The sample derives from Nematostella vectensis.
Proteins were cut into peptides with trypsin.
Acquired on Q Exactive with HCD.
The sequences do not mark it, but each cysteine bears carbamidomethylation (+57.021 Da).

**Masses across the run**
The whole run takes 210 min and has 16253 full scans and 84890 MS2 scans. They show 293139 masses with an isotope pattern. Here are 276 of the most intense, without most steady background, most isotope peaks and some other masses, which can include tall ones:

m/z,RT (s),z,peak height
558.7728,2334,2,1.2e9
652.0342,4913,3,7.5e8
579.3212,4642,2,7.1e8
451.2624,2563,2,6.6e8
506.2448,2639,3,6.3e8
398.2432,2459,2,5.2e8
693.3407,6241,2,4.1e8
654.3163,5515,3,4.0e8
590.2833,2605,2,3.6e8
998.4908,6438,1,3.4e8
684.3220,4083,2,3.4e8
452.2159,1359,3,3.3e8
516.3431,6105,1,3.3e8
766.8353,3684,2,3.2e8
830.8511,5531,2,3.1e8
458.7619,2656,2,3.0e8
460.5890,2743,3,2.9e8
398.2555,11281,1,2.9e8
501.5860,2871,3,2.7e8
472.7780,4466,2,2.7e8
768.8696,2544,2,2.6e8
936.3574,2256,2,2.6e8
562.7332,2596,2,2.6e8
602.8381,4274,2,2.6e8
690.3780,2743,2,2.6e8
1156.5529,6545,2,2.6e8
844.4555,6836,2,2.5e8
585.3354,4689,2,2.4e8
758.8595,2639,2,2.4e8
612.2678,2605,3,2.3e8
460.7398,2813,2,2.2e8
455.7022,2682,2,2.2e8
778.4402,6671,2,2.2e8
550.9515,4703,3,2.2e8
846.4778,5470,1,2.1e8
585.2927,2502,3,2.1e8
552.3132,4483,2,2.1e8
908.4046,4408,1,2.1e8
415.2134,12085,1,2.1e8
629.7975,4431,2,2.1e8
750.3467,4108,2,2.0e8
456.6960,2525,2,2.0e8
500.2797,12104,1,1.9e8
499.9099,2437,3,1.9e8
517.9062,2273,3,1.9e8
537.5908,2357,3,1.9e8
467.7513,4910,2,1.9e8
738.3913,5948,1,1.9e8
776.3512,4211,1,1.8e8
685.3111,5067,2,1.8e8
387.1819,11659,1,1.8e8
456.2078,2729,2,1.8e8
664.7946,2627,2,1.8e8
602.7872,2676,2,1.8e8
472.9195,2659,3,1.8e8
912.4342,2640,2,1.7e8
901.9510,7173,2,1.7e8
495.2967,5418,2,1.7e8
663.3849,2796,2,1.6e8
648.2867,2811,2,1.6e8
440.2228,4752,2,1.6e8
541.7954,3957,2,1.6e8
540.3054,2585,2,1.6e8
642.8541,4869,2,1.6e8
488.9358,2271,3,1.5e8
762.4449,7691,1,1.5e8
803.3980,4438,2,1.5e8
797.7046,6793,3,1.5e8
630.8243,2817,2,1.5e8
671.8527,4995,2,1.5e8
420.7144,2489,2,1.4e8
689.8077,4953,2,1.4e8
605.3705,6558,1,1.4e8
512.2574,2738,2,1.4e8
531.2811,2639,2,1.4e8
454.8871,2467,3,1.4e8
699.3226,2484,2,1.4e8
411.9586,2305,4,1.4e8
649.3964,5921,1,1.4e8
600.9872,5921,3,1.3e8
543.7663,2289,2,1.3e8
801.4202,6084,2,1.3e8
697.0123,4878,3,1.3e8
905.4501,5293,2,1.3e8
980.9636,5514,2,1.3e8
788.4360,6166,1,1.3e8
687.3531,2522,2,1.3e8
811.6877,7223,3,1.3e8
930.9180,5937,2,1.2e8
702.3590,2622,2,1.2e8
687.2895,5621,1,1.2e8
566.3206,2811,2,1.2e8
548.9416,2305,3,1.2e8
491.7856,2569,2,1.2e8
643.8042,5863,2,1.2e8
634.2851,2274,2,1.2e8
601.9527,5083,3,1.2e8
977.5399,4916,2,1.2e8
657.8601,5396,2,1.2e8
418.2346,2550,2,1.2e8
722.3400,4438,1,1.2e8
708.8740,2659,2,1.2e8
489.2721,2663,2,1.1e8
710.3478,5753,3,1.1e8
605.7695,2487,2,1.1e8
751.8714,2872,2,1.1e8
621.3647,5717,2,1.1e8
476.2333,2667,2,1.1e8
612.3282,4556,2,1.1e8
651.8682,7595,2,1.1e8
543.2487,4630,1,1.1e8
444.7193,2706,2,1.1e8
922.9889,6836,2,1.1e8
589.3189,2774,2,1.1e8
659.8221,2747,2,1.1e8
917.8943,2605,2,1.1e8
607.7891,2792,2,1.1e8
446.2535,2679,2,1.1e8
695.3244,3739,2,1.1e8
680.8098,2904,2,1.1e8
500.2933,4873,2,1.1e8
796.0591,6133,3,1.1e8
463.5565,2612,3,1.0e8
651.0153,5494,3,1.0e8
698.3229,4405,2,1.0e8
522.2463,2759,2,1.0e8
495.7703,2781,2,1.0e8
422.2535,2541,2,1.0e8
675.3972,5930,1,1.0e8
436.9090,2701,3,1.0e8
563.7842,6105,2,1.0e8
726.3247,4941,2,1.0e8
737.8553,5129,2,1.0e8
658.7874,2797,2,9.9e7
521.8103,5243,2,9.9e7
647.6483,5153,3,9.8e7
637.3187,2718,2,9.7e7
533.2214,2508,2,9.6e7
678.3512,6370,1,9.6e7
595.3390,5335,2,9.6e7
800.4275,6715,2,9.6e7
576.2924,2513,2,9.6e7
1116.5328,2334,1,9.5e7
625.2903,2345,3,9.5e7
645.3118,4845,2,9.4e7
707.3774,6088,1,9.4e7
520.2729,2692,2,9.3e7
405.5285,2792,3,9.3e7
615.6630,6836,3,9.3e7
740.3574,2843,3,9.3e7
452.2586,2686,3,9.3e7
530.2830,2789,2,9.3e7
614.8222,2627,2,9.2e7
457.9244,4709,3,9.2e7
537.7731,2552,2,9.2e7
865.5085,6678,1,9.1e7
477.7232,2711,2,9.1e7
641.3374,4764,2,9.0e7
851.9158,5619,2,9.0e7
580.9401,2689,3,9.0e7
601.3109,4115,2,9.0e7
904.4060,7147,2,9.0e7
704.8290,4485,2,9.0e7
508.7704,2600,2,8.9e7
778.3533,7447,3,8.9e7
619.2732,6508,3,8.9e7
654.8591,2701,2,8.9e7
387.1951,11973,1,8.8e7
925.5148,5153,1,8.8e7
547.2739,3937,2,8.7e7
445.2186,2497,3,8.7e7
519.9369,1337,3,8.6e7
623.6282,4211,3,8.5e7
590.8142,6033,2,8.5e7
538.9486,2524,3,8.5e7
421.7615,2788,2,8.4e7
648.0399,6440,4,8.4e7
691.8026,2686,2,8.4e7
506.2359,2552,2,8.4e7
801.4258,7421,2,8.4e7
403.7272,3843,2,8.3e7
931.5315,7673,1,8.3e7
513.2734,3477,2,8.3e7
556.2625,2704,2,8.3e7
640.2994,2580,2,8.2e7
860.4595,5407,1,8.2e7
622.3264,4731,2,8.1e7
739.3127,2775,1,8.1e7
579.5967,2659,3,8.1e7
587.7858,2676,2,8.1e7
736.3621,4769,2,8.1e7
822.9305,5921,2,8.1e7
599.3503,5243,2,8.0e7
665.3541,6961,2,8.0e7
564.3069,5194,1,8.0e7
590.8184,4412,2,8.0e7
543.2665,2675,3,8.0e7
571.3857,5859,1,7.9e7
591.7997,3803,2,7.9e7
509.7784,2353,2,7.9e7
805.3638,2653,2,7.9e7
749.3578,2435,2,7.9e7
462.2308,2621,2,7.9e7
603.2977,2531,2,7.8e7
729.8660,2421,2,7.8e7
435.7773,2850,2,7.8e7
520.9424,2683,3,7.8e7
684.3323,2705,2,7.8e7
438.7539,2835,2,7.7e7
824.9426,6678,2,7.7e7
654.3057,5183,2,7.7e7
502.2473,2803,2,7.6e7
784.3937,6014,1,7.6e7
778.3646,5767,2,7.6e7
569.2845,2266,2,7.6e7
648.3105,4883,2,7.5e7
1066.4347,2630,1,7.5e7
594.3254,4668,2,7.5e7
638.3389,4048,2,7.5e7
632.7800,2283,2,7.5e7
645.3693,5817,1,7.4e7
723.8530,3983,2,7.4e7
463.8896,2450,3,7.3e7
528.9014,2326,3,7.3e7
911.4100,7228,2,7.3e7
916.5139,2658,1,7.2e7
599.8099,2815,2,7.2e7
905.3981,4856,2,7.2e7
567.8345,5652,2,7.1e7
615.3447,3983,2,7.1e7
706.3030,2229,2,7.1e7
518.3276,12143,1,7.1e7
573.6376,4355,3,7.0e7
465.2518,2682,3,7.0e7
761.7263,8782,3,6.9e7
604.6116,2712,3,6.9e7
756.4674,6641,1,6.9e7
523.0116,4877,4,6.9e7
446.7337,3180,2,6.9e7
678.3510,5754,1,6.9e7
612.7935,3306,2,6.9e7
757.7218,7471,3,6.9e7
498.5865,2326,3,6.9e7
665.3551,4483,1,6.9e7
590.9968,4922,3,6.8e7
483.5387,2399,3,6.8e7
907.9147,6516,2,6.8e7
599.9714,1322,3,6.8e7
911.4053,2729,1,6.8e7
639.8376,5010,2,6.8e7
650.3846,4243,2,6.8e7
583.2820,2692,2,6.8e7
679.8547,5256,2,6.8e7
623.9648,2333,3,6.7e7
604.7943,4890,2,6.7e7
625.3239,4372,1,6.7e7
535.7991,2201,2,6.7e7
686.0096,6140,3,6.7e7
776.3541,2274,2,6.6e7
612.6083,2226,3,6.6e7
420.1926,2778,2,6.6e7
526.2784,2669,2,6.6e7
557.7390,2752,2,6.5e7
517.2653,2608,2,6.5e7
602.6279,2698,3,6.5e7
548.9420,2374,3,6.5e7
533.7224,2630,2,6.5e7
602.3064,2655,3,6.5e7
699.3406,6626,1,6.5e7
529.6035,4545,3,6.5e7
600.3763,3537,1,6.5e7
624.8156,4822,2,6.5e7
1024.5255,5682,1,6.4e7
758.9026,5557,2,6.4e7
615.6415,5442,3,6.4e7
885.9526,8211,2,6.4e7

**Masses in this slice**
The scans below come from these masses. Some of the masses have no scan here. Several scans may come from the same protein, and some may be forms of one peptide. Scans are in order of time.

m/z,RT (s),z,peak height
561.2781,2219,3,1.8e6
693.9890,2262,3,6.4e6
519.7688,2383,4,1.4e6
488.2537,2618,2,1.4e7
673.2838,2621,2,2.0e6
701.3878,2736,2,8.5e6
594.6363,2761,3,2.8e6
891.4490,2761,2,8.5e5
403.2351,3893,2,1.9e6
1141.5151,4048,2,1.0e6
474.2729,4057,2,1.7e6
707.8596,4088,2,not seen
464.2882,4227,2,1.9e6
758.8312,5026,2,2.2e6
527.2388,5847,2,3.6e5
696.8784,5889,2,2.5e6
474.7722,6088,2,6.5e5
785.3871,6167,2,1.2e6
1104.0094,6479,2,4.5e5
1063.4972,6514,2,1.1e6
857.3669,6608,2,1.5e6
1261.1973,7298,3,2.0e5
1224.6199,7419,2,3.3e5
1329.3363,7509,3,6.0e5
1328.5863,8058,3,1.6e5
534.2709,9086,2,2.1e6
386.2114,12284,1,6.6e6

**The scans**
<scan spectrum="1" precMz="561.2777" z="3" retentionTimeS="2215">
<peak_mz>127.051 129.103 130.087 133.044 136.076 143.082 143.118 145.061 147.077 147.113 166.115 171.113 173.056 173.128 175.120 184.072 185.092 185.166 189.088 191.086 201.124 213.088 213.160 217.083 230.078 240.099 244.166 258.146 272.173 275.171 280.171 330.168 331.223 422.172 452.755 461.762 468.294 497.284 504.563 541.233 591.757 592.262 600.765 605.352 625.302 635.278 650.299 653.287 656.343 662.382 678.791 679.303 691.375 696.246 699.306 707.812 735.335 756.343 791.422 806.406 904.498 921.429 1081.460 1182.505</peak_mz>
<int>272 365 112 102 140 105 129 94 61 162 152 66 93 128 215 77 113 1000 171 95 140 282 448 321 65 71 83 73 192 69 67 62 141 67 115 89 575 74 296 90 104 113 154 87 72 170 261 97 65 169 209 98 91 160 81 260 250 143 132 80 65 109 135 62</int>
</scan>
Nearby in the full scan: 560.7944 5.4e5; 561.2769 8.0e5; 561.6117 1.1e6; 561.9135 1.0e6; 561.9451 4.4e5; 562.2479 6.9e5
Identified fragments:
129.103,y1-H2O+
130.087,y1-NH3+
133.044,immonium C(cam)
147.113,y1+
185.166,a2+
213.160,b2+
258.146,y2-NH3+
275.171,y2+
541.233,y9++
591.757,y10++
592.262,y10++ M+1
635.278,y11++
678.791,y12++
691.375,y6+
735.335,y13++
806.406,y7+
921.429,y8+
1081.460,y9+
1182.505,y10+
Best candidate: LVLSSTCDDSSNKQK
Assignment confidence: very high
Could also be: none found

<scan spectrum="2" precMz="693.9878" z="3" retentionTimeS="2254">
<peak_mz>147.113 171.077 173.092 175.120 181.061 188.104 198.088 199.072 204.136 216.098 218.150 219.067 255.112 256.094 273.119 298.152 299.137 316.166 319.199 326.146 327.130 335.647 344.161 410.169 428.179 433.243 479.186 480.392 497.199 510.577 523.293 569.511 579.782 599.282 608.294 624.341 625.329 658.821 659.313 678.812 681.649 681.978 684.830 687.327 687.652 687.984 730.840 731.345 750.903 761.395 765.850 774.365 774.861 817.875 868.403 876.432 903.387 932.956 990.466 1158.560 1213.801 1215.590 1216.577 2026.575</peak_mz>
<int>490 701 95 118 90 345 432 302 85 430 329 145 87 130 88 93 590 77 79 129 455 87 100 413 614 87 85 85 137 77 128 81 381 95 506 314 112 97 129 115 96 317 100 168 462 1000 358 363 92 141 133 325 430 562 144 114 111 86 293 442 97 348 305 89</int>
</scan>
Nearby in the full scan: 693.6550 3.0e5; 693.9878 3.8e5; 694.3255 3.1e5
Identified fragments:
147.113,y1+
173.092,internal AT
188.104,a2+
198.088,b2-H2O+
199.072,b2-NH3+
216.098,b2+
218.150,y2+
255.112,b3-H2O+
256.094,b3-NH3+
273.119,b3+
319.199,y3+
326.146,b4-H2O+
327.130,b4-NH3+
344.161,b4+
428.179,b5-NH3+
523.293,y5+
579.782,y11++
599.282,y12-H2O++
608.294,y12++
624.341,y6+
658.821,y13++
678.812,y14-NH3++
687.327,y14++
687.652,precursor-H2O+++
687.984,precursor-NH3+++
730.840,y15++
731.345,y15++ M+1
761.395,y7+
765.850,y16-NH3++
774.365,y16++
774.861,y16++ M+1
817.875,y17++
868.403,y18++
876.432,y8+
903.387,b11-H2O+
990.466,y9+
1158.560,y11+
1215.590,y12+
Best candidate: QSGATSSSGTGPANDHTFGTAK via the M+1 peak
Assignment confidence: very high
Could also be: none found

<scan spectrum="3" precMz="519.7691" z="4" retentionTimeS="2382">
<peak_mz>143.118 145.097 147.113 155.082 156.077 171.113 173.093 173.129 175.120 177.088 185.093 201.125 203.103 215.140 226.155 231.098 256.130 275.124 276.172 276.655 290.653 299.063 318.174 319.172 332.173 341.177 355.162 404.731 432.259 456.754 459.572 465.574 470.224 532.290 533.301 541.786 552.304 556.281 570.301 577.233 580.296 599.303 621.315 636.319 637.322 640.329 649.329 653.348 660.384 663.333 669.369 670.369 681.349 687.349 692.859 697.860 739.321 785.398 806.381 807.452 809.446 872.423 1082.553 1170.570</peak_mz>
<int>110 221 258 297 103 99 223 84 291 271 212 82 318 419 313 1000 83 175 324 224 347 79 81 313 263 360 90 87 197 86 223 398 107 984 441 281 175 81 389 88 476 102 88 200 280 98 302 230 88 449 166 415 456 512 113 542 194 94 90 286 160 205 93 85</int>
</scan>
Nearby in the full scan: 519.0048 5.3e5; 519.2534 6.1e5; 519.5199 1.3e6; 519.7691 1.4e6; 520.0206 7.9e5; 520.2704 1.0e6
Identified fragments:
143.118,internal LG-CO
145.097,internal TA-CO
155.082,internal PG
171.113,internal LG
173.093,internal TA
173.129,internal LS-CO
175.120,y1+
201.125,internal LS
215.140,internal TL
256.130,internal TPG
290.653,b6++
319.172,y3+
332.173,b7-H2O++
341.177,b7++
432.259,y4+
465.574,y14+++
533.301,y5+
541.786,y10++
552.304,a6+
570.301,y11++
580.296,b6+
637.322,b14-NH3++
640.329,y13-H2O++
649.329,y13++
653.348,y6-NH3+
663.333,b7-H2O+
670.369,y6+
681.349,b7+
697.860,y14++
785.398,y7+
872.423,y8+
1082.553,y10+
Best candidate: HRGGTATPGTGPLSDHTLGSR via the M+1 peak
Assignment confidence: very high
Could also be: none found

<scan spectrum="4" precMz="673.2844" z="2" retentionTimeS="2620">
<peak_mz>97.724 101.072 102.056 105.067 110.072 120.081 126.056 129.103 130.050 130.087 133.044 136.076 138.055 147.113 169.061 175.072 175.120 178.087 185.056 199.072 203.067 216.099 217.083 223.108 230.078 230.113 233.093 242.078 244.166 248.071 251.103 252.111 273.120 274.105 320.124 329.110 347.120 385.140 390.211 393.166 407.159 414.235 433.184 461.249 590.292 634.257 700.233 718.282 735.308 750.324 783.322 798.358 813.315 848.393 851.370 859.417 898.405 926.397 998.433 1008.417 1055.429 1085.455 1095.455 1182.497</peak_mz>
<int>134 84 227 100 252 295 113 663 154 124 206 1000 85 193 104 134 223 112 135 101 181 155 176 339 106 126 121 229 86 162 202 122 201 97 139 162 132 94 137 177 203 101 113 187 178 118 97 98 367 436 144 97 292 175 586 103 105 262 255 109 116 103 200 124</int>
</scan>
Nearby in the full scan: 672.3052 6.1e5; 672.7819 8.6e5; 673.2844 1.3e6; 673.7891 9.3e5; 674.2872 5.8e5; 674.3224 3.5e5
Identified fragments:
110.072,immonium H
133.044,immonium C(cam)
136.076,immonium Y
223.108,a2+
233.093,b2-H2O+
251.103,b2+
320.124,b3-H2O+
433.184,y3+
634.257,y5+
718.282,y6-NH3+
735.308,y6+
848.393,y7+
1008.417,y8+
1095.455,y9+
1182.497,y10+
Best candidate: YSSCITSNHNY
Assignment confidence: very high
Could also be: none found

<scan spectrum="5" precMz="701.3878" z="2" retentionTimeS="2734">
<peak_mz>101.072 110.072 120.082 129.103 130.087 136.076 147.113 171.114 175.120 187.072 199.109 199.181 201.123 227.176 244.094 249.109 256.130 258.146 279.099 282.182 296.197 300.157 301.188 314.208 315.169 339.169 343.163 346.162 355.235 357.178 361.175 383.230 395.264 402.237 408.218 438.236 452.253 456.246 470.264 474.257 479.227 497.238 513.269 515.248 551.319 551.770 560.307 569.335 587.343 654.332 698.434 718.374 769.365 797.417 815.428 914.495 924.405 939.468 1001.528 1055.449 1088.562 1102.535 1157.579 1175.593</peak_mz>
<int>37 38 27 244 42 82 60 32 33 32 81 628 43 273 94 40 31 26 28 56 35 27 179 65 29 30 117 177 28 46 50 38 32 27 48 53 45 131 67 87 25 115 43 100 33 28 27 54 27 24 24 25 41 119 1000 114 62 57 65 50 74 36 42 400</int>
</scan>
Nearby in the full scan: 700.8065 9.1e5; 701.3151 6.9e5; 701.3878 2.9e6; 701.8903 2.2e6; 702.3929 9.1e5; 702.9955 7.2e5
Identified fragments:
129.103,y1-H2O+
130.087,y1-NH3+
147.113,y1+
171.114,internal TP-CO
199.109,internal TP
199.181,a2+
201.123,internal IS
227.176,b2+
256.130,internal PGT
296.197,b3-H2O+
301.188,y3+
314.208,b3+
357.178,internal PGTT
361.175,internal SSSV
383.230,b4-H2O+
402.237,y4+
408.218,y9++
470.264,b5-H2O+
515.248,internal PGTTGT
560.307,y6+
569.335,b6-H2O+
587.343,b6+
718.374,y8+
797.417,y9-H2O+
815.428,y9+
914.495,y10+
1001.528,y11+
1088.562,y12+
1157.579,y13-H2O+
1175.593,y13+
Best candidate: IISSSVPGTTGTPGK
Assignment confidence: very high
Could also be: none found

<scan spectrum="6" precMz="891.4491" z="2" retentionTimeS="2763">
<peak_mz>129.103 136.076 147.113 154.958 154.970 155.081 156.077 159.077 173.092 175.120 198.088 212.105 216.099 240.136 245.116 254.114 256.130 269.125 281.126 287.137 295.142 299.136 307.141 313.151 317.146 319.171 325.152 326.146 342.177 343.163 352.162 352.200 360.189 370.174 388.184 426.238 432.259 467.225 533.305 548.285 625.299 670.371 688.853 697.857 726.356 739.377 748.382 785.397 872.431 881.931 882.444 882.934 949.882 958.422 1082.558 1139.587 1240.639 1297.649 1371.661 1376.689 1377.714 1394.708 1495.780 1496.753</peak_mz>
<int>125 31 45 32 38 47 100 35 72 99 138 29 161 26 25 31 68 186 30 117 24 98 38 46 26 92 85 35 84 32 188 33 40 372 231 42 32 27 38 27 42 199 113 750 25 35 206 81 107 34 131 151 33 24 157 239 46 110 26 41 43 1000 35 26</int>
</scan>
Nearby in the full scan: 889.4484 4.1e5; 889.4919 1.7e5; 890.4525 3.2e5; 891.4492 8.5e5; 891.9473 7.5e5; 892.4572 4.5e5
Identified fragments:
155.081,internal PG
159.077,internal GT
173.092,internal TA
175.120,y1+
198.088,b3-H2O+
216.099,b3+
256.130,internal TPG
269.125,b4-H2O+
287.137,b4+
313.151,internal PGTG
319.171,y3+
352.200,internal HTL
360.189,a5+
370.174,b5-H2O+
388.184,b5+
432.259,y4+
467.225,b6-H2O+
533.305,y5+
625.299,b14++
670.371,y6+
688.853,y14-H2O++
697.857,y14++
739.377,y15-H2O++
748.382,y15++
785.397,y7+
872.431,y8+
882.444,precursor-H2O++
882.934,precursor-NH3++
1082.558,y10+
1139.587,y11+
1240.639,y12+
1297.649,y13+
1376.689,y14-H2O+
1394.708,y14+
1495.780,y15+
Best candidate: GGTATPGTGPLSDHTLGSR
Assignment confidence: very high
Could also be: none found

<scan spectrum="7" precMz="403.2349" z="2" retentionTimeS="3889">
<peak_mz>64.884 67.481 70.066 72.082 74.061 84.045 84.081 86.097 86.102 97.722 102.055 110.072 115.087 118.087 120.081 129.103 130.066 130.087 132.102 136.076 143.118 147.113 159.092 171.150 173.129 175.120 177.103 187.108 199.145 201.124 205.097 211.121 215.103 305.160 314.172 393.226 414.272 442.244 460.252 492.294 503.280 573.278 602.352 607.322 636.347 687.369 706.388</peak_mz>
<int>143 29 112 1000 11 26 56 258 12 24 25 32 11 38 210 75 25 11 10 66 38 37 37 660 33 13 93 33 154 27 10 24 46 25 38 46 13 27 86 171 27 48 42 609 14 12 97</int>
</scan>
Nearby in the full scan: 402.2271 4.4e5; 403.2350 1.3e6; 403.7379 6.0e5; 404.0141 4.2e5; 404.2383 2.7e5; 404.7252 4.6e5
Identified fragments:
72.082,immonium V
84.045,immonium E-H2O
102.055,immonium E
120.081,immonium F
171.150,a2+
175.120,y1+
199.145,b2+
442.244,y4-H2O+
460.252,y4+
607.322,y5+
706.388,y6+
Best candidate: VVFEGVR
Assignment confidence: high
Could also be: none found

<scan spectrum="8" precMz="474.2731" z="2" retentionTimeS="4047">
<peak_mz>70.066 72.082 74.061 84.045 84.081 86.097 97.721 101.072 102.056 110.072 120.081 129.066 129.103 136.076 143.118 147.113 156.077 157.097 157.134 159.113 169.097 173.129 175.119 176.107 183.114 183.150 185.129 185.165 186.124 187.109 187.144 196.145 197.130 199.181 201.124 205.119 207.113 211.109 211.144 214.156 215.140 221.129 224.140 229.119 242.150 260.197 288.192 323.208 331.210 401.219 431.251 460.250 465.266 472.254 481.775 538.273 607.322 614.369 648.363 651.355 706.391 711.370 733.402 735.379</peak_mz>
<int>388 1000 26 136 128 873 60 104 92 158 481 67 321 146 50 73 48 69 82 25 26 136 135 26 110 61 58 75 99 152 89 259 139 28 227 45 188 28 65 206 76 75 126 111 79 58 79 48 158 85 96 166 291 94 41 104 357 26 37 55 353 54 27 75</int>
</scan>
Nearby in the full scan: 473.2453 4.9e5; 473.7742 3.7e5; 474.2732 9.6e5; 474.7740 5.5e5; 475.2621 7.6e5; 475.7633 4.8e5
Identified fragments:
72.082,immonium V
84.045,immonium E-H2O
86.097,immonium L/I
101.072,a1+
102.056,immonium E
120.081,immonium F
129.103,internal GV-CO
157.097,internal GV
175.119,y1+
214.156,a2+
224.140,b2-H2O+
242.150,b2+
323.208,b3-H2O+
331.210,y3+
460.250,y4+
465.266,precursor-H2O++
607.322,y5+
706.391,y6+
Best candidate: QIVFEGVR
Assignment confidence: very high
Could also be: none found

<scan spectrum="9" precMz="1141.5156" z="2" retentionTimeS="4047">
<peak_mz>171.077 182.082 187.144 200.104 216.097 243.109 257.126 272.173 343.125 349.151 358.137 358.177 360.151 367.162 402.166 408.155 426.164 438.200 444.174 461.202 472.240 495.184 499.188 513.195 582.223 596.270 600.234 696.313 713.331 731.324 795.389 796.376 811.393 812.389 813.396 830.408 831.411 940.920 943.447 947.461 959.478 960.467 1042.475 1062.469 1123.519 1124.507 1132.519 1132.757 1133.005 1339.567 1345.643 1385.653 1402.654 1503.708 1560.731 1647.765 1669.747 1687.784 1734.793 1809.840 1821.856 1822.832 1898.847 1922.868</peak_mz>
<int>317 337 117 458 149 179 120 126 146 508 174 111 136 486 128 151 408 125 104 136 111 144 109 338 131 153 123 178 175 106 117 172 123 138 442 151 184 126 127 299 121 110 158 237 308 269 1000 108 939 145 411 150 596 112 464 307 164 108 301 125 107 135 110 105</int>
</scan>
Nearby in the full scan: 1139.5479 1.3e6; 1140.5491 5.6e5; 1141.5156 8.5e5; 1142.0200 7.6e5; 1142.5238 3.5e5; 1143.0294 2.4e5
Identified fragments:
182.082,y1+
200.104,internal AQ
216.097,b2+
257.126,internal AQG
343.125,b4-NH3+
349.151,y3-H2O+
360.151,b4+
367.162,y3+
438.200,y4+
444.174,b5-NH3+
461.202,b5+
596.270,y6+
947.461,y9+
1042.475,b23-NH3++
1062.469,y10+
1132.519,precursor-H2O++
1133.005,precursor-NH3++
1345.643,y13+
1385.653,y14-NH3+
1402.654,y14+
1503.708,y15+
1560.731,y16+
1647.765,y17+
1669.747,b18-NH3+
1734.793,y18+
1821.856,y19+
1898.847,b21-NH3+
1922.868,y20+
Best candidate: QSGSTSSSGTGPSVDHTLGTAQGY
Assignment confidence: very high
Could also be: none found

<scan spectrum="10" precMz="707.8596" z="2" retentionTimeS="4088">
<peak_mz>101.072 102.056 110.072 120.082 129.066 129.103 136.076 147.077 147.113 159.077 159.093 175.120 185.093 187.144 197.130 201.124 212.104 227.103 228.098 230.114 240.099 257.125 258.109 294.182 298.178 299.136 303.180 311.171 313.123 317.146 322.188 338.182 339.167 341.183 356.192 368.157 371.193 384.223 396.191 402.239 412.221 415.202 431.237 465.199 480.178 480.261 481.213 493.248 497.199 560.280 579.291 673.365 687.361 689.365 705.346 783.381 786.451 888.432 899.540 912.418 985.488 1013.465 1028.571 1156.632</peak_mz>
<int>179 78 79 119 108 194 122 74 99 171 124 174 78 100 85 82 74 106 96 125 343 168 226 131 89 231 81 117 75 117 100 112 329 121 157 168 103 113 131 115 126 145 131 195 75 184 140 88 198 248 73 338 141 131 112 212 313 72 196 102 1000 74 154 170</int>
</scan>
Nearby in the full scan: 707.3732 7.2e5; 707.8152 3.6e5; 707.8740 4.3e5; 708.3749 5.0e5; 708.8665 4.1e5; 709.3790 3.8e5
Identified fragments:
101.072,immonium Q
159.077,b2+
159.093,immonium W
175.120,y1+
212.104,b3-H2O+
230.114,b3+
298.178,internal SLP
299.136,b4-H2O+
303.180,y2+
317.146,b4+
396.191,internal PSNP
412.221,b5-H2O+
493.248,y8++
687.361,y5+
888.432,y7+
985.488,y8+
Best candidate: TGASLPSNPTWQR
Assignment confidence: very high
Could also be: none found
Another precursor seems to contribute: EQQELLLEQQR, 2+, precursor 707.38. Ions: b2+ 258.109, y3+ 431.237, y4+ 560.280, y5+ 673.365, y6+ 786.451, y7+ 899.540, y8+ 1028.571, y9+ 1156.632

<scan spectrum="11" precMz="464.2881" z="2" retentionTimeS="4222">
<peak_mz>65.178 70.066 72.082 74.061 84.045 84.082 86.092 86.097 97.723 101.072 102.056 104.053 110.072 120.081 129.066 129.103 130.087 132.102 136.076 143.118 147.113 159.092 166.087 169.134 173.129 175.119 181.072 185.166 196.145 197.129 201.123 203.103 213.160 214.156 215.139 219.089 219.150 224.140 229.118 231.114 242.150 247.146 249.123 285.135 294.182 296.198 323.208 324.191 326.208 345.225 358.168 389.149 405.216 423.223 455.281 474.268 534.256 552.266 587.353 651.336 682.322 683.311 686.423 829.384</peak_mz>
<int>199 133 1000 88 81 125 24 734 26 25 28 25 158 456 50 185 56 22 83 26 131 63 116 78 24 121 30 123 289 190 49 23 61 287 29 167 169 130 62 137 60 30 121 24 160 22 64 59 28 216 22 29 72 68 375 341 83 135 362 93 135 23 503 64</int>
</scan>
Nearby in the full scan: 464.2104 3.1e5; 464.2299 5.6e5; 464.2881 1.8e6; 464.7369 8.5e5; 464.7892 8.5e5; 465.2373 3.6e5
Identified fragments:
72.082,immonium V
84.045,immonium E-H2O
86.097,immonium L/I
101.072,a1+
102.056,immonium E
175.119,y1+
185.166,internal IV-CO
213.160,internal IV
214.156,a2+
224.140,b2-H2O+
242.150,b2+
294.182,y5++
323.208,b3-H2O+
324.191,b3-NH3+
345.225,y3+
455.281,precursor-H2O++
474.268,y4+
587.353,y5+
686.423,y6+
Best candidate: QIVIEGIR
Assignment confidence: very high
Could also be: none found

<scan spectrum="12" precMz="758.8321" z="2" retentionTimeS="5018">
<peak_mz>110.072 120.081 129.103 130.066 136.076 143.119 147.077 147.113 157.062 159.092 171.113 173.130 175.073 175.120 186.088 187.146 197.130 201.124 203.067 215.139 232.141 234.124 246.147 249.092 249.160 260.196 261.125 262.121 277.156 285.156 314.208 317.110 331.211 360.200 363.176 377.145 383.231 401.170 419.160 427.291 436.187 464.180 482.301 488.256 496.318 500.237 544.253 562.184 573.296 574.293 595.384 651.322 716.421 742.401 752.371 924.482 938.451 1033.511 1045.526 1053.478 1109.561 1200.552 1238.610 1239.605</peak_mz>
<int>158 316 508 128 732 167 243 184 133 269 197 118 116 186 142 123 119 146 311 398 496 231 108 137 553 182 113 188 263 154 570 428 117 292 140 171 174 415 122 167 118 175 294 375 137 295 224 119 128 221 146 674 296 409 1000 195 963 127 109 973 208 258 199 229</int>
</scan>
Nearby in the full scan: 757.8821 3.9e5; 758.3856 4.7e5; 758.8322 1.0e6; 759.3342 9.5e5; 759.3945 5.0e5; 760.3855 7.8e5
Identified fragments:
120.081,immonium F
136.076,immonium Y
159.092,immonium W
175.073,a2+
175.120,y1+
186.088,internal QG
203.067,b2+
232.141,y2+
234.124,internal NF-CO
262.121,internal NF
317.110,b3+
360.200,y3+
377.145,internal DNF
436.187,a4+
464.180,b4+
488.256,y4+
562.184,b5-NH3+
651.322,y5+
752.371,y6+
938.451,y7+
1053.478,y8+
1200.552,y9+
Best candidate: SDNFDWTYQQGR
Assignment confidence: very high
Could also be: none found

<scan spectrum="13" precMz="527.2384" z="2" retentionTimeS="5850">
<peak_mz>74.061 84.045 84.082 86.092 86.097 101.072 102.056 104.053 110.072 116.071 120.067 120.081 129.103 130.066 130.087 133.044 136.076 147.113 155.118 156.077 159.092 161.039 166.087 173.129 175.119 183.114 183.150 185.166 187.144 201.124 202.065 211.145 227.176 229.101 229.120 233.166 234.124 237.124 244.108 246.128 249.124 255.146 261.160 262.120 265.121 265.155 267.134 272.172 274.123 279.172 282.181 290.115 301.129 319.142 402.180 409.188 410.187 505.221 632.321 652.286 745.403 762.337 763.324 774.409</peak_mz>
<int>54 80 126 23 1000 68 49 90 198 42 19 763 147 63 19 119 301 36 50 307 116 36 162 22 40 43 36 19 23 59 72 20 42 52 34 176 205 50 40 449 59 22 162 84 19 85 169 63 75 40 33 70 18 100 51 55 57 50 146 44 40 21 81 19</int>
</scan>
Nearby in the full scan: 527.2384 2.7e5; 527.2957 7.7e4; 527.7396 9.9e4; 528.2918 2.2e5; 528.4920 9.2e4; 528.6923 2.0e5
Identified fragments:
84.045,immonium Q-NH3
86.097,immonium L/I
101.072,immonium Q
110.072,immonium H
120.081,immonium F
133.044,a1+
136.076,immonium Y
156.077,y1+
159.092,immonium W
246.128,a2+
274.123,b2+
301.129,y2-H2O+
319.142,y2+
402.180,b3+
505.221,y3+
652.286,y4+
763.324,y5-NH3+
Best candidate: CLQFWYH
Assignment confidence: low
Could also be: none found

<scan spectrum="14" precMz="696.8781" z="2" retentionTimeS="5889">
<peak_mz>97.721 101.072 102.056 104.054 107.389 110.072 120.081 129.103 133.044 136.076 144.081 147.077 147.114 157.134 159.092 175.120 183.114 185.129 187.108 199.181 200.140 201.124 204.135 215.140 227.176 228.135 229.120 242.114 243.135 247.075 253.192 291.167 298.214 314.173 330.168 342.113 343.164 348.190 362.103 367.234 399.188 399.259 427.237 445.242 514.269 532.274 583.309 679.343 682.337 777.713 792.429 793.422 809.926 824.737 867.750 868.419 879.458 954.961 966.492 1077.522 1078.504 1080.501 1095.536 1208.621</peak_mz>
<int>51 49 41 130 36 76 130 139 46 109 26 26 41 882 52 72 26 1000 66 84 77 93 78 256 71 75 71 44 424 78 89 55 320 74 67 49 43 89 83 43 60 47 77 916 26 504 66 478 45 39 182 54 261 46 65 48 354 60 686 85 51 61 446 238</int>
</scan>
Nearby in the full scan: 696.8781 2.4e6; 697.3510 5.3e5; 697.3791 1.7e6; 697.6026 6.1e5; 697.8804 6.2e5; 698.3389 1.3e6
Identified fragments:
102.056,immonium E
120.081,immonium F
129.103,y1-H2O+
147.114,y1+
157.134,a2+
183.114,internal SL-H2O
185.129,b2+
187.108,y2-NH3+
199.181,internal LL-CO
201.124,internal SL
204.135,y2+
215.140,internal LE-CO
227.176,internal LL
242.114,internal SPG
243.135,internal LE
291.167,y3+
298.214,b3+
330.168,internal LES
348.190,y4+
445.242,y5+
514.269,y6-H2O+
532.274,y6+
583.309,b6-H2O+
679.343,y7+
792.429,y8+
879.458,y9+
966.492,y10+
1077.522,y11-H2O+
1078.504,y11-NH3+
1095.536,y11+
1208.621,y12+
Best candidate: ALLESSLFSPGSGK
Assignment confidence: very high
Could also be: none found

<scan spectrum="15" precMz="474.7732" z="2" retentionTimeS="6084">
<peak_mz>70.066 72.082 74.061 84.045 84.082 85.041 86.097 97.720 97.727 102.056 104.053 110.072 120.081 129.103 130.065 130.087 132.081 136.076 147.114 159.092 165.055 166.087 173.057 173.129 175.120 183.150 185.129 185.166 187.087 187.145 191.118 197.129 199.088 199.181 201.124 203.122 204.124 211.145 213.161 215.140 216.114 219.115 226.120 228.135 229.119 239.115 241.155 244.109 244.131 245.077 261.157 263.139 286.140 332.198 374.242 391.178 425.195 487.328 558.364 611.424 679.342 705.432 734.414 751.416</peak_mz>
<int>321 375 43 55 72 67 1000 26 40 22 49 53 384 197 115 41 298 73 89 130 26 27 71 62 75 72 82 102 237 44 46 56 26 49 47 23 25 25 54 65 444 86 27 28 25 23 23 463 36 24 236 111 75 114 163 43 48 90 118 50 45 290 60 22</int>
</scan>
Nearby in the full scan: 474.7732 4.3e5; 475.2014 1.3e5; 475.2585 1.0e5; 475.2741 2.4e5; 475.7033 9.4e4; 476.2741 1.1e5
Identified fragments:
84.082,immonium K-NH3
86.097,immonium L/I
120.081,immonium F
129.103,y1-H2O+
130.087,y1-NH3+
147.114,y1+
159.092,immonium W
185.129,internal AI
191.118,internal FA-CO
216.114,a2+
219.115,internal FA
228.135,internal IN
244.109,b2+
244.131,y2-NH3+
261.157,y2+
332.198,internal FAI
374.242,y3+
391.178,b3+
487.328,y4+
558.364,y5+
705.432,y6+
Best candidate: GWFAIINK
Assignment confidence: very high
Could also be: none found

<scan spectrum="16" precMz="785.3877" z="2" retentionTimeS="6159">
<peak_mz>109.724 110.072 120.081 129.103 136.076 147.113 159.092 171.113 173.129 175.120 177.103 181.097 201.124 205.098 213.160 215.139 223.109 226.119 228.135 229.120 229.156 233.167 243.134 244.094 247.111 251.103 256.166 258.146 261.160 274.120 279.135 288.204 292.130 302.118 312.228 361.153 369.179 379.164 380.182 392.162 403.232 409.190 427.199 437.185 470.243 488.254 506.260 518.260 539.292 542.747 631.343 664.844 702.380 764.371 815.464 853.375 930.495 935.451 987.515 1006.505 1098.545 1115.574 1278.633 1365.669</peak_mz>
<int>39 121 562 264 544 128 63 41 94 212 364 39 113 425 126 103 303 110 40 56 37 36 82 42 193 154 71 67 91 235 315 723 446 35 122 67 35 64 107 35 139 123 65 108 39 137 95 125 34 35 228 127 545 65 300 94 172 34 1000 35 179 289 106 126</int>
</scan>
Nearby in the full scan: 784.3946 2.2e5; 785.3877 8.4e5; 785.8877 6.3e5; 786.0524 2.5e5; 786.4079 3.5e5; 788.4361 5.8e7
Identified fragments:
120.081,immonium F
136.076,immonium Y
175.120,y1+
177.103,a2+
201.124,internal DI-CO
205.098,b2+
223.109,internal SY-CO
229.120,internal DI
251.103,internal SY
274.120,b3-H2O+
288.204,y2+
292.130,b3+
361.153,internal SYQ-H2O
379.164,internal SYQ
403.232,y3+
437.185,b4-H2O+
518.260,y4+
631.343,y5+
702.380,y6+
815.464,y7+
930.495,y8+
987.515,y9+
1098.545,y10-NH3+
1115.574,y10+
1278.633,y11+
1365.669,y12+
Best candidate: GFSYQGDIALDDIR
Assignment confidence: very high
Could also be: none found

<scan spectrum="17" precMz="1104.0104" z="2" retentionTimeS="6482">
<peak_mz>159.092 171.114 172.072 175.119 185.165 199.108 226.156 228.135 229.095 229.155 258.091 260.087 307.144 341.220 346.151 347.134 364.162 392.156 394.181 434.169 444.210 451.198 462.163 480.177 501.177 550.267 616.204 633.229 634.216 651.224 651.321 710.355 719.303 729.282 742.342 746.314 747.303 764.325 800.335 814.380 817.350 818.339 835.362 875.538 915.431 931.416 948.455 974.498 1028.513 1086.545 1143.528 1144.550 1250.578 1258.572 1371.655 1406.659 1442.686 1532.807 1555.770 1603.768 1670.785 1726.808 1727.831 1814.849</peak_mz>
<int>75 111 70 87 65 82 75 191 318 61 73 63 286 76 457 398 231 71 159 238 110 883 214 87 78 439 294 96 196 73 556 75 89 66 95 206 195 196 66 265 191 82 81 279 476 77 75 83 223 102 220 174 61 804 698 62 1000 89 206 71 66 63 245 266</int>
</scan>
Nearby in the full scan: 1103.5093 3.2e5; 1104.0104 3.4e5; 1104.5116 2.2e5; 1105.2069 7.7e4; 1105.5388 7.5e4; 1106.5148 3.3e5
Identified fragments:
172.072,b2+
229.095,b3+
260.087,internal SGD
307.144,y2+
364.162,a4+
392.156,b4+
394.181,y3+
434.169,y4-NH3+
451.198,y4+
462.163,b5-NH3+
550.267,y5+
633.229,b7-H2O+
634.216,b7-NH3+
651.321,y6+
746.314,b8-H2O+
747.303,b8-NH3+
764.325,b8+
814.380,y7+
817.350,b9-H2O+
818.339,b9-NH3+
835.362,b9+
915.431,y8+
931.416,b10-NH3+
948.455,b10+
1028.513,y9+
1143.528,y10+
1258.572,y11+
1371.655,y12+
1442.686,y13+
1555.770,y14+
1670.785,y15+
1727.831,y16+
1814.849,y17+
Best candidate: GNGYSGDIAIDDITYTVGSCK via the M+1 peak
Assignment confidence: very high
Could also be: none found

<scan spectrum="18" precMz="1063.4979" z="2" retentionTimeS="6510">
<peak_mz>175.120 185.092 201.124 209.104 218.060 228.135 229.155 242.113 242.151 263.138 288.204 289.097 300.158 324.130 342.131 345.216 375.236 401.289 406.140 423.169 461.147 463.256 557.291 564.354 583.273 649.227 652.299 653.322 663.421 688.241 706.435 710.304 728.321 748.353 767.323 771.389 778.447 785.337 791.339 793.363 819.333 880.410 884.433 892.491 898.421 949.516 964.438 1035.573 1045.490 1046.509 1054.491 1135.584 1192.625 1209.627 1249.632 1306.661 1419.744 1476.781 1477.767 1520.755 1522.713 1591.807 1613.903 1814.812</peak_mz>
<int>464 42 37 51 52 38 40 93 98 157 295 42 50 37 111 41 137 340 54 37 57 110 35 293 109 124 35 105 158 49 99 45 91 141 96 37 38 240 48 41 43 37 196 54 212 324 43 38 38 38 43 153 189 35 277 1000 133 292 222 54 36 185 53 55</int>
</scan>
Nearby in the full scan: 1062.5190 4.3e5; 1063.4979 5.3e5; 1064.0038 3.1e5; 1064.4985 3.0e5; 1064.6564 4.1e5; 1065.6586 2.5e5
Identified fragments:
175.120,y1+
218.060,internal GC
228.135,internal GLG
263.138,internal VY
288.204,y2+
289.097,internal CQ
401.289,y3+
406.140,b4+
461.147,internal GCQD
564.354,y4+
649.227,b6+
663.421,y5+
688.241,b7-H2O+
778.447,y6+
791.339,a8+
819.333,b8+
892.491,y7+
949.516,y8+
1054.491,precursor-NH3++
1135.584,y9+
1192.625,y10+
1249.632,y11+
1306.661,y12+
1419.744,y13+
1476.781,y14+
1591.807,y15+
Best candidate: TSGCQDGLGGGWGNDVYIIR via the M+1 peak
Assignment confidence: very high
Could also be: none found

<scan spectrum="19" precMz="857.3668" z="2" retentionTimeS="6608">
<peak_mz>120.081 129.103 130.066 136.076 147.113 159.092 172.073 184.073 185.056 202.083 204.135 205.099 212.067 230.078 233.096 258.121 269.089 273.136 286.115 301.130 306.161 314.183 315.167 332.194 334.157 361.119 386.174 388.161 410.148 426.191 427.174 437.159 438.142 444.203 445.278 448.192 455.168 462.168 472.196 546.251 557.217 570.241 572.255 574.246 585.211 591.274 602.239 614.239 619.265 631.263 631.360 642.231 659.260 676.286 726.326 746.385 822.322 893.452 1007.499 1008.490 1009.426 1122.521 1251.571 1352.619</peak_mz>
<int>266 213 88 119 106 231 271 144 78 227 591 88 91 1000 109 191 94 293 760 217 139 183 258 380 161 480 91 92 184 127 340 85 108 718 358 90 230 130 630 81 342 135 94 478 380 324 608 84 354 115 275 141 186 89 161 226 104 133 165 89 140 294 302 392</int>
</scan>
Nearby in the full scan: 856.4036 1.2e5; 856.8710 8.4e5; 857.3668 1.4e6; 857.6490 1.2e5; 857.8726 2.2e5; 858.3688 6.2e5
Identified fragments:
120.081,immonium F
129.103,y1-H2O+
147.113,y1+
159.092,immonium W
202.083,a2+
204.135,y2+
212.067,b2-H2O+
230.078,b2+
314.183,y3-H2O+
315.167,y3-NH3+
332.194,y3+
361.119,b3+
445.278,y4+
462.168,b4+
631.360,y5+
746.385,y6+
893.452,y7+
1007.499,y8+
1122.521,y9+
1251.571,y10+
1352.619,y11+
Best candidate: NDMTEDNFDWLQGK via the M+1 peak
Assignment confidence: high
Could also be: none found

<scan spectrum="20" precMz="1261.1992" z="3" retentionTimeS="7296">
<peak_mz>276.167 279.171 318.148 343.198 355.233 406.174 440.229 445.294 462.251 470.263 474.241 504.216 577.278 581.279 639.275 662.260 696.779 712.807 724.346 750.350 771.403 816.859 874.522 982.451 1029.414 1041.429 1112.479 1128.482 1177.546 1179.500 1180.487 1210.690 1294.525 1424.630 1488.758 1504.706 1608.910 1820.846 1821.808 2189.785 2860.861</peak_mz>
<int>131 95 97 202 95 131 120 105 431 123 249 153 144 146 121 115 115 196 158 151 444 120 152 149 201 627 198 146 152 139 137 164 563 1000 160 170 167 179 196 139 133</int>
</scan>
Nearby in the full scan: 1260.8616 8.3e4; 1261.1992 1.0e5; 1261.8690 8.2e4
Identified fragments:
276.167,y2+
462.251,y3+
577.278,y4+
712.807,y12++
724.346,y5+
1041.429,y8+
1112.479,y9+
1179.500,b10+
1294.525,b11+
1424.630,y12+
Best candidate: CPPLTSCSFEDPQLCGYTNEPNTASDDFDWTR via the M+1 peak
Assignment confidence: high
Could also be: none found

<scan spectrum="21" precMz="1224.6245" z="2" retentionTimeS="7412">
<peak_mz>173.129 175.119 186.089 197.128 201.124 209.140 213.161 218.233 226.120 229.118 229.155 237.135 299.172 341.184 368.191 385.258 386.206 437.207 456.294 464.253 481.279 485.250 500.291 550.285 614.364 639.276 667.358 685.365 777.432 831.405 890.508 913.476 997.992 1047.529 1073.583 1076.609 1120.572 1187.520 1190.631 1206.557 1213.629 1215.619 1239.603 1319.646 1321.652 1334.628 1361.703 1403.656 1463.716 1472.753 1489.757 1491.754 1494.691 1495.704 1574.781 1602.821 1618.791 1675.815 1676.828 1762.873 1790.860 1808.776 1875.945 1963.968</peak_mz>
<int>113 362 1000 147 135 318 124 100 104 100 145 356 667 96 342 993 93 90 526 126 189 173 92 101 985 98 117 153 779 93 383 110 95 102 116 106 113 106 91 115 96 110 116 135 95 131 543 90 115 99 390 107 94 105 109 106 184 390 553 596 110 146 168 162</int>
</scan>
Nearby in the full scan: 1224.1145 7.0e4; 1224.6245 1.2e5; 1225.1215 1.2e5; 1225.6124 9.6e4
Identified fragments:
173.129,internal SL-CO
175.119,y1+
186.089,b2+
201.124,internal SL
299.172,b3+
385.258,y3+
456.294,y4+
485.250,b4+
500.291,internal IWSL
614.364,y6+
667.358,b6-H2O+
685.365,b6+
777.432,y7+
890.508,y8+
1076.609,y9+
1190.631,y10+
1215.619,precursor-NH3++
1361.703,y12+
1472.753,y13-NH3+
1489.757,y13+
1618.791,y14+
1675.815,y15+
1676.828,y15+ M+1
1762.873,y16+
1875.945,y17+
Best candidate: GQIWSLSGEQGNNWLYGTAPIR via the M+1 peak
Assignment confidence: very high
Could also be: none found

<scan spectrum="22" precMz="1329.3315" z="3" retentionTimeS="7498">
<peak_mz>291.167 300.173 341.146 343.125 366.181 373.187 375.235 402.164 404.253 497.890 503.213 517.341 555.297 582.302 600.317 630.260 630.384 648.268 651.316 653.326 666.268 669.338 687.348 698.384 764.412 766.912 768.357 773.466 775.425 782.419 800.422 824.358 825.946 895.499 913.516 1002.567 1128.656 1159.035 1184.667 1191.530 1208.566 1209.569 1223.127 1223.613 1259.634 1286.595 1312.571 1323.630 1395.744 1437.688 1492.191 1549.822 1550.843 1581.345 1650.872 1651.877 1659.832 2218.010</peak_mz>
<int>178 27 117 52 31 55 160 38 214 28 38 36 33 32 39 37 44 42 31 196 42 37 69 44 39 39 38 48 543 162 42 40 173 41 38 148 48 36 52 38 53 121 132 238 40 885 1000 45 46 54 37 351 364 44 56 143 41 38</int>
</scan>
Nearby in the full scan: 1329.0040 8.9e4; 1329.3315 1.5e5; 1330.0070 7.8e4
Identified fragments:
291.167,y3+
366.181,internal PGPN
402.164,b4+
404.253,y4+
503.213,b5+
517.341,y5+
648.268,b6-H2O+
666.268,b6+
698.384,y14++
766.912,y16-NH3++
773.466,y7+
775.425,y16++
824.358,b8+
825.946,y17++
1159.035,b22-NH3++
1184.667,y12+
1209.569,b23-NH3++
1286.595,b25-NH3++
1395.744,y14+
1549.822,y16+
1650.872,y17+
1651.877,y17+ M+1
1659.832,y33++
2218.010,b21-NH3+
Best candidate: TQGDTYSADTGPLYDHTIQLGVTPGPNGPGSIQQILSGK via the M+2 peak
Assignment confidence: low
Could also be: TQGDTYSADTGPLYDHTIQ(+0.98)LGVTPGPNGPGSIQQILSGK via the M+1 peak - very low
Deamidation and a 13C precursor both add about 1 Da.

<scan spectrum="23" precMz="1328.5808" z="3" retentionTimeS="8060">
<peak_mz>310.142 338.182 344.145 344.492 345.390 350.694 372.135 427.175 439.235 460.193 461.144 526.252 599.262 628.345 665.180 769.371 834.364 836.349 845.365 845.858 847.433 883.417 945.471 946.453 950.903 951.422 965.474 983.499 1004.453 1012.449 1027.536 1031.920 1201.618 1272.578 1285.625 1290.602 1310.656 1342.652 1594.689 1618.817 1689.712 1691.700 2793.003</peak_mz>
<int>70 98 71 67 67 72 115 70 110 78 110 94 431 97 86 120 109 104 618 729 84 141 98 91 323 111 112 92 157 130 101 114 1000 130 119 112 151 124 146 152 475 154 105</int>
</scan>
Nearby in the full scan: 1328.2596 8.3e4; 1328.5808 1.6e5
Identified fragments:
338.182,y2+
344.145,internal IDD
372.135,internal CPN
439.235,y3+
599.262,y4+
769.371,y6+
834.364,b9-H2O+
836.349,y14-H2O++
845.365,y14++
845.858,y14++ M+1
883.417,y7+
950.903,y16++
965.474,b10+
1012.449,y8+
1290.602,b13-H2O+
1689.712,y14+
Best candidate: GSSYTGDIAIDDISLIDGQ(+0.98)CPNPGTCDFENGLCTYR via the M+1 peak
Assignment confidence: low
Could also be: GSSYTGDIAIDDISLIDGQCPNPGTCDFENGLCTYR via the M+2 peak - very low; GSSYTGDIAIDDISLIDGQCPN(+0.98)PGTCDFENGLCTYR via the M+1 peak - very low
Deamidation and a 13C precursor both add about 1 Da.

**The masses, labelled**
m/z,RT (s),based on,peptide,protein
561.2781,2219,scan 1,LVLSSTCDDSSNKQK,Uncharacterized protein (A7RL30)
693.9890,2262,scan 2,QSGATSSSGTGPANDHTFGTAK via the M+1 peak,Uncharacterized protein (A7RL30)
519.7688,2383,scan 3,HRGGTATPGTGPLSDHTLGSR via the M+1 peak,Uncharacterized protein (A7RL30)
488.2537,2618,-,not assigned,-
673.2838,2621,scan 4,YSSCITSNHNY,Uncharacterized protein (A7RL30)
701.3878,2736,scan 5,IISSSVPGTTGTPGK,Uncharacterized protein (A7RL30)
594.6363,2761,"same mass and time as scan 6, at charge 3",GGTATPGTGPLSDHTLGSR,Uncharacterized protein (A7RL30)
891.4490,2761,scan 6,GGTATPGTGPLSDHTLGSR,Uncharacterized protein (A7RL30)
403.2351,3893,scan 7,VVFEGVR,Uncharacterized protein (A7RL30)
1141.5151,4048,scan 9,QSGSTSSSGTGPSVDHTLGTAQGY,Uncharacterized protein (A7RL30)
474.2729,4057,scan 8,QIVFEGVR,Uncharacterized protein (A7RL30)
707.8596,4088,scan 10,TGASLPSNPTWQR,Uncharacterized protein (A7RL30)
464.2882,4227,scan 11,QIVIEGIR,Uncharacterized protein (A7RL30)
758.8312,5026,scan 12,SDNFDWTYQQGR,Uncharacterized protein (A7RL30)
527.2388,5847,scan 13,CLQFWYH (uncertain),"Uncharacterized protein (A7RL30), if the peptide is right"
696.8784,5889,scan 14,ALLESSLFSPGSGK,Uncharacterized protein (A7RL30)
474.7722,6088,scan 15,GWFAIINK,Uncharacterized protein (A7RL30)
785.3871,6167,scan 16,GFSYQGDIALDDIR,Uncharacterized protein (A7RL30)
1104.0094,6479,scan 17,GNGYSGDIAIDDITYTVGSCK via the M+1 peak,Uncharacterized protein (A7RL30)
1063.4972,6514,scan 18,TSGCQDGLGGGWGNDVYIIR via the M+1 peak,Uncharacterized protein (A7RL30)
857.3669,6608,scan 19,NDMTEDNFDWLQGK via the M+1 peak,Uncharacterized protein (A7RL30)
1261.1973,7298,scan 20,CPPLTSCSFEDPQLCGYTNEPNTASDDFDWTR via the M+1 peak,Uncharacterized protein (A7RL30)
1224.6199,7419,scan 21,GQIWSLSGEQGNNWLYGTAPIR via the M+1 peak,Uncharacterized protein (A7RL30)
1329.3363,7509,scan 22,TQGDTYSADTGPLYDHTIQLGVTPGPNGPGSIQQILSGK via the M+2 peak (uncertain),Uncharacterized protein (A7RL30)
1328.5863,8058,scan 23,GSSYTGDIAIDDISLIDGQ(+0.98)CPNPGTCDFENGLCTYR via the M+1 peak (uncertain),Uncharacterized protein (A7RL30)
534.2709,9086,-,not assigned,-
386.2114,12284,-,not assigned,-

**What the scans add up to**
- Scans 1, 2, 3, 4, 5, 6, 7, 8, 9, 10, 11, 12, 14, 15, 16, 17, 18, 19, 20, 21, 22 and 23: 22 peptides of Uncharacterized protein (NEMVEDRAFT_v1g198667, A7RL30). These scans cover residues 114-124, 215-242, 379-399, 663-670, 748-771, 789-803, 1021-1078, 1277-1315, 1418-1432, 1579-1590, 1625-1638, 1660-1672, 1696-1716, 1872-1892, 2077-2130 and 2357-2378 of its 4465 residues. Scan 13 may belong here too.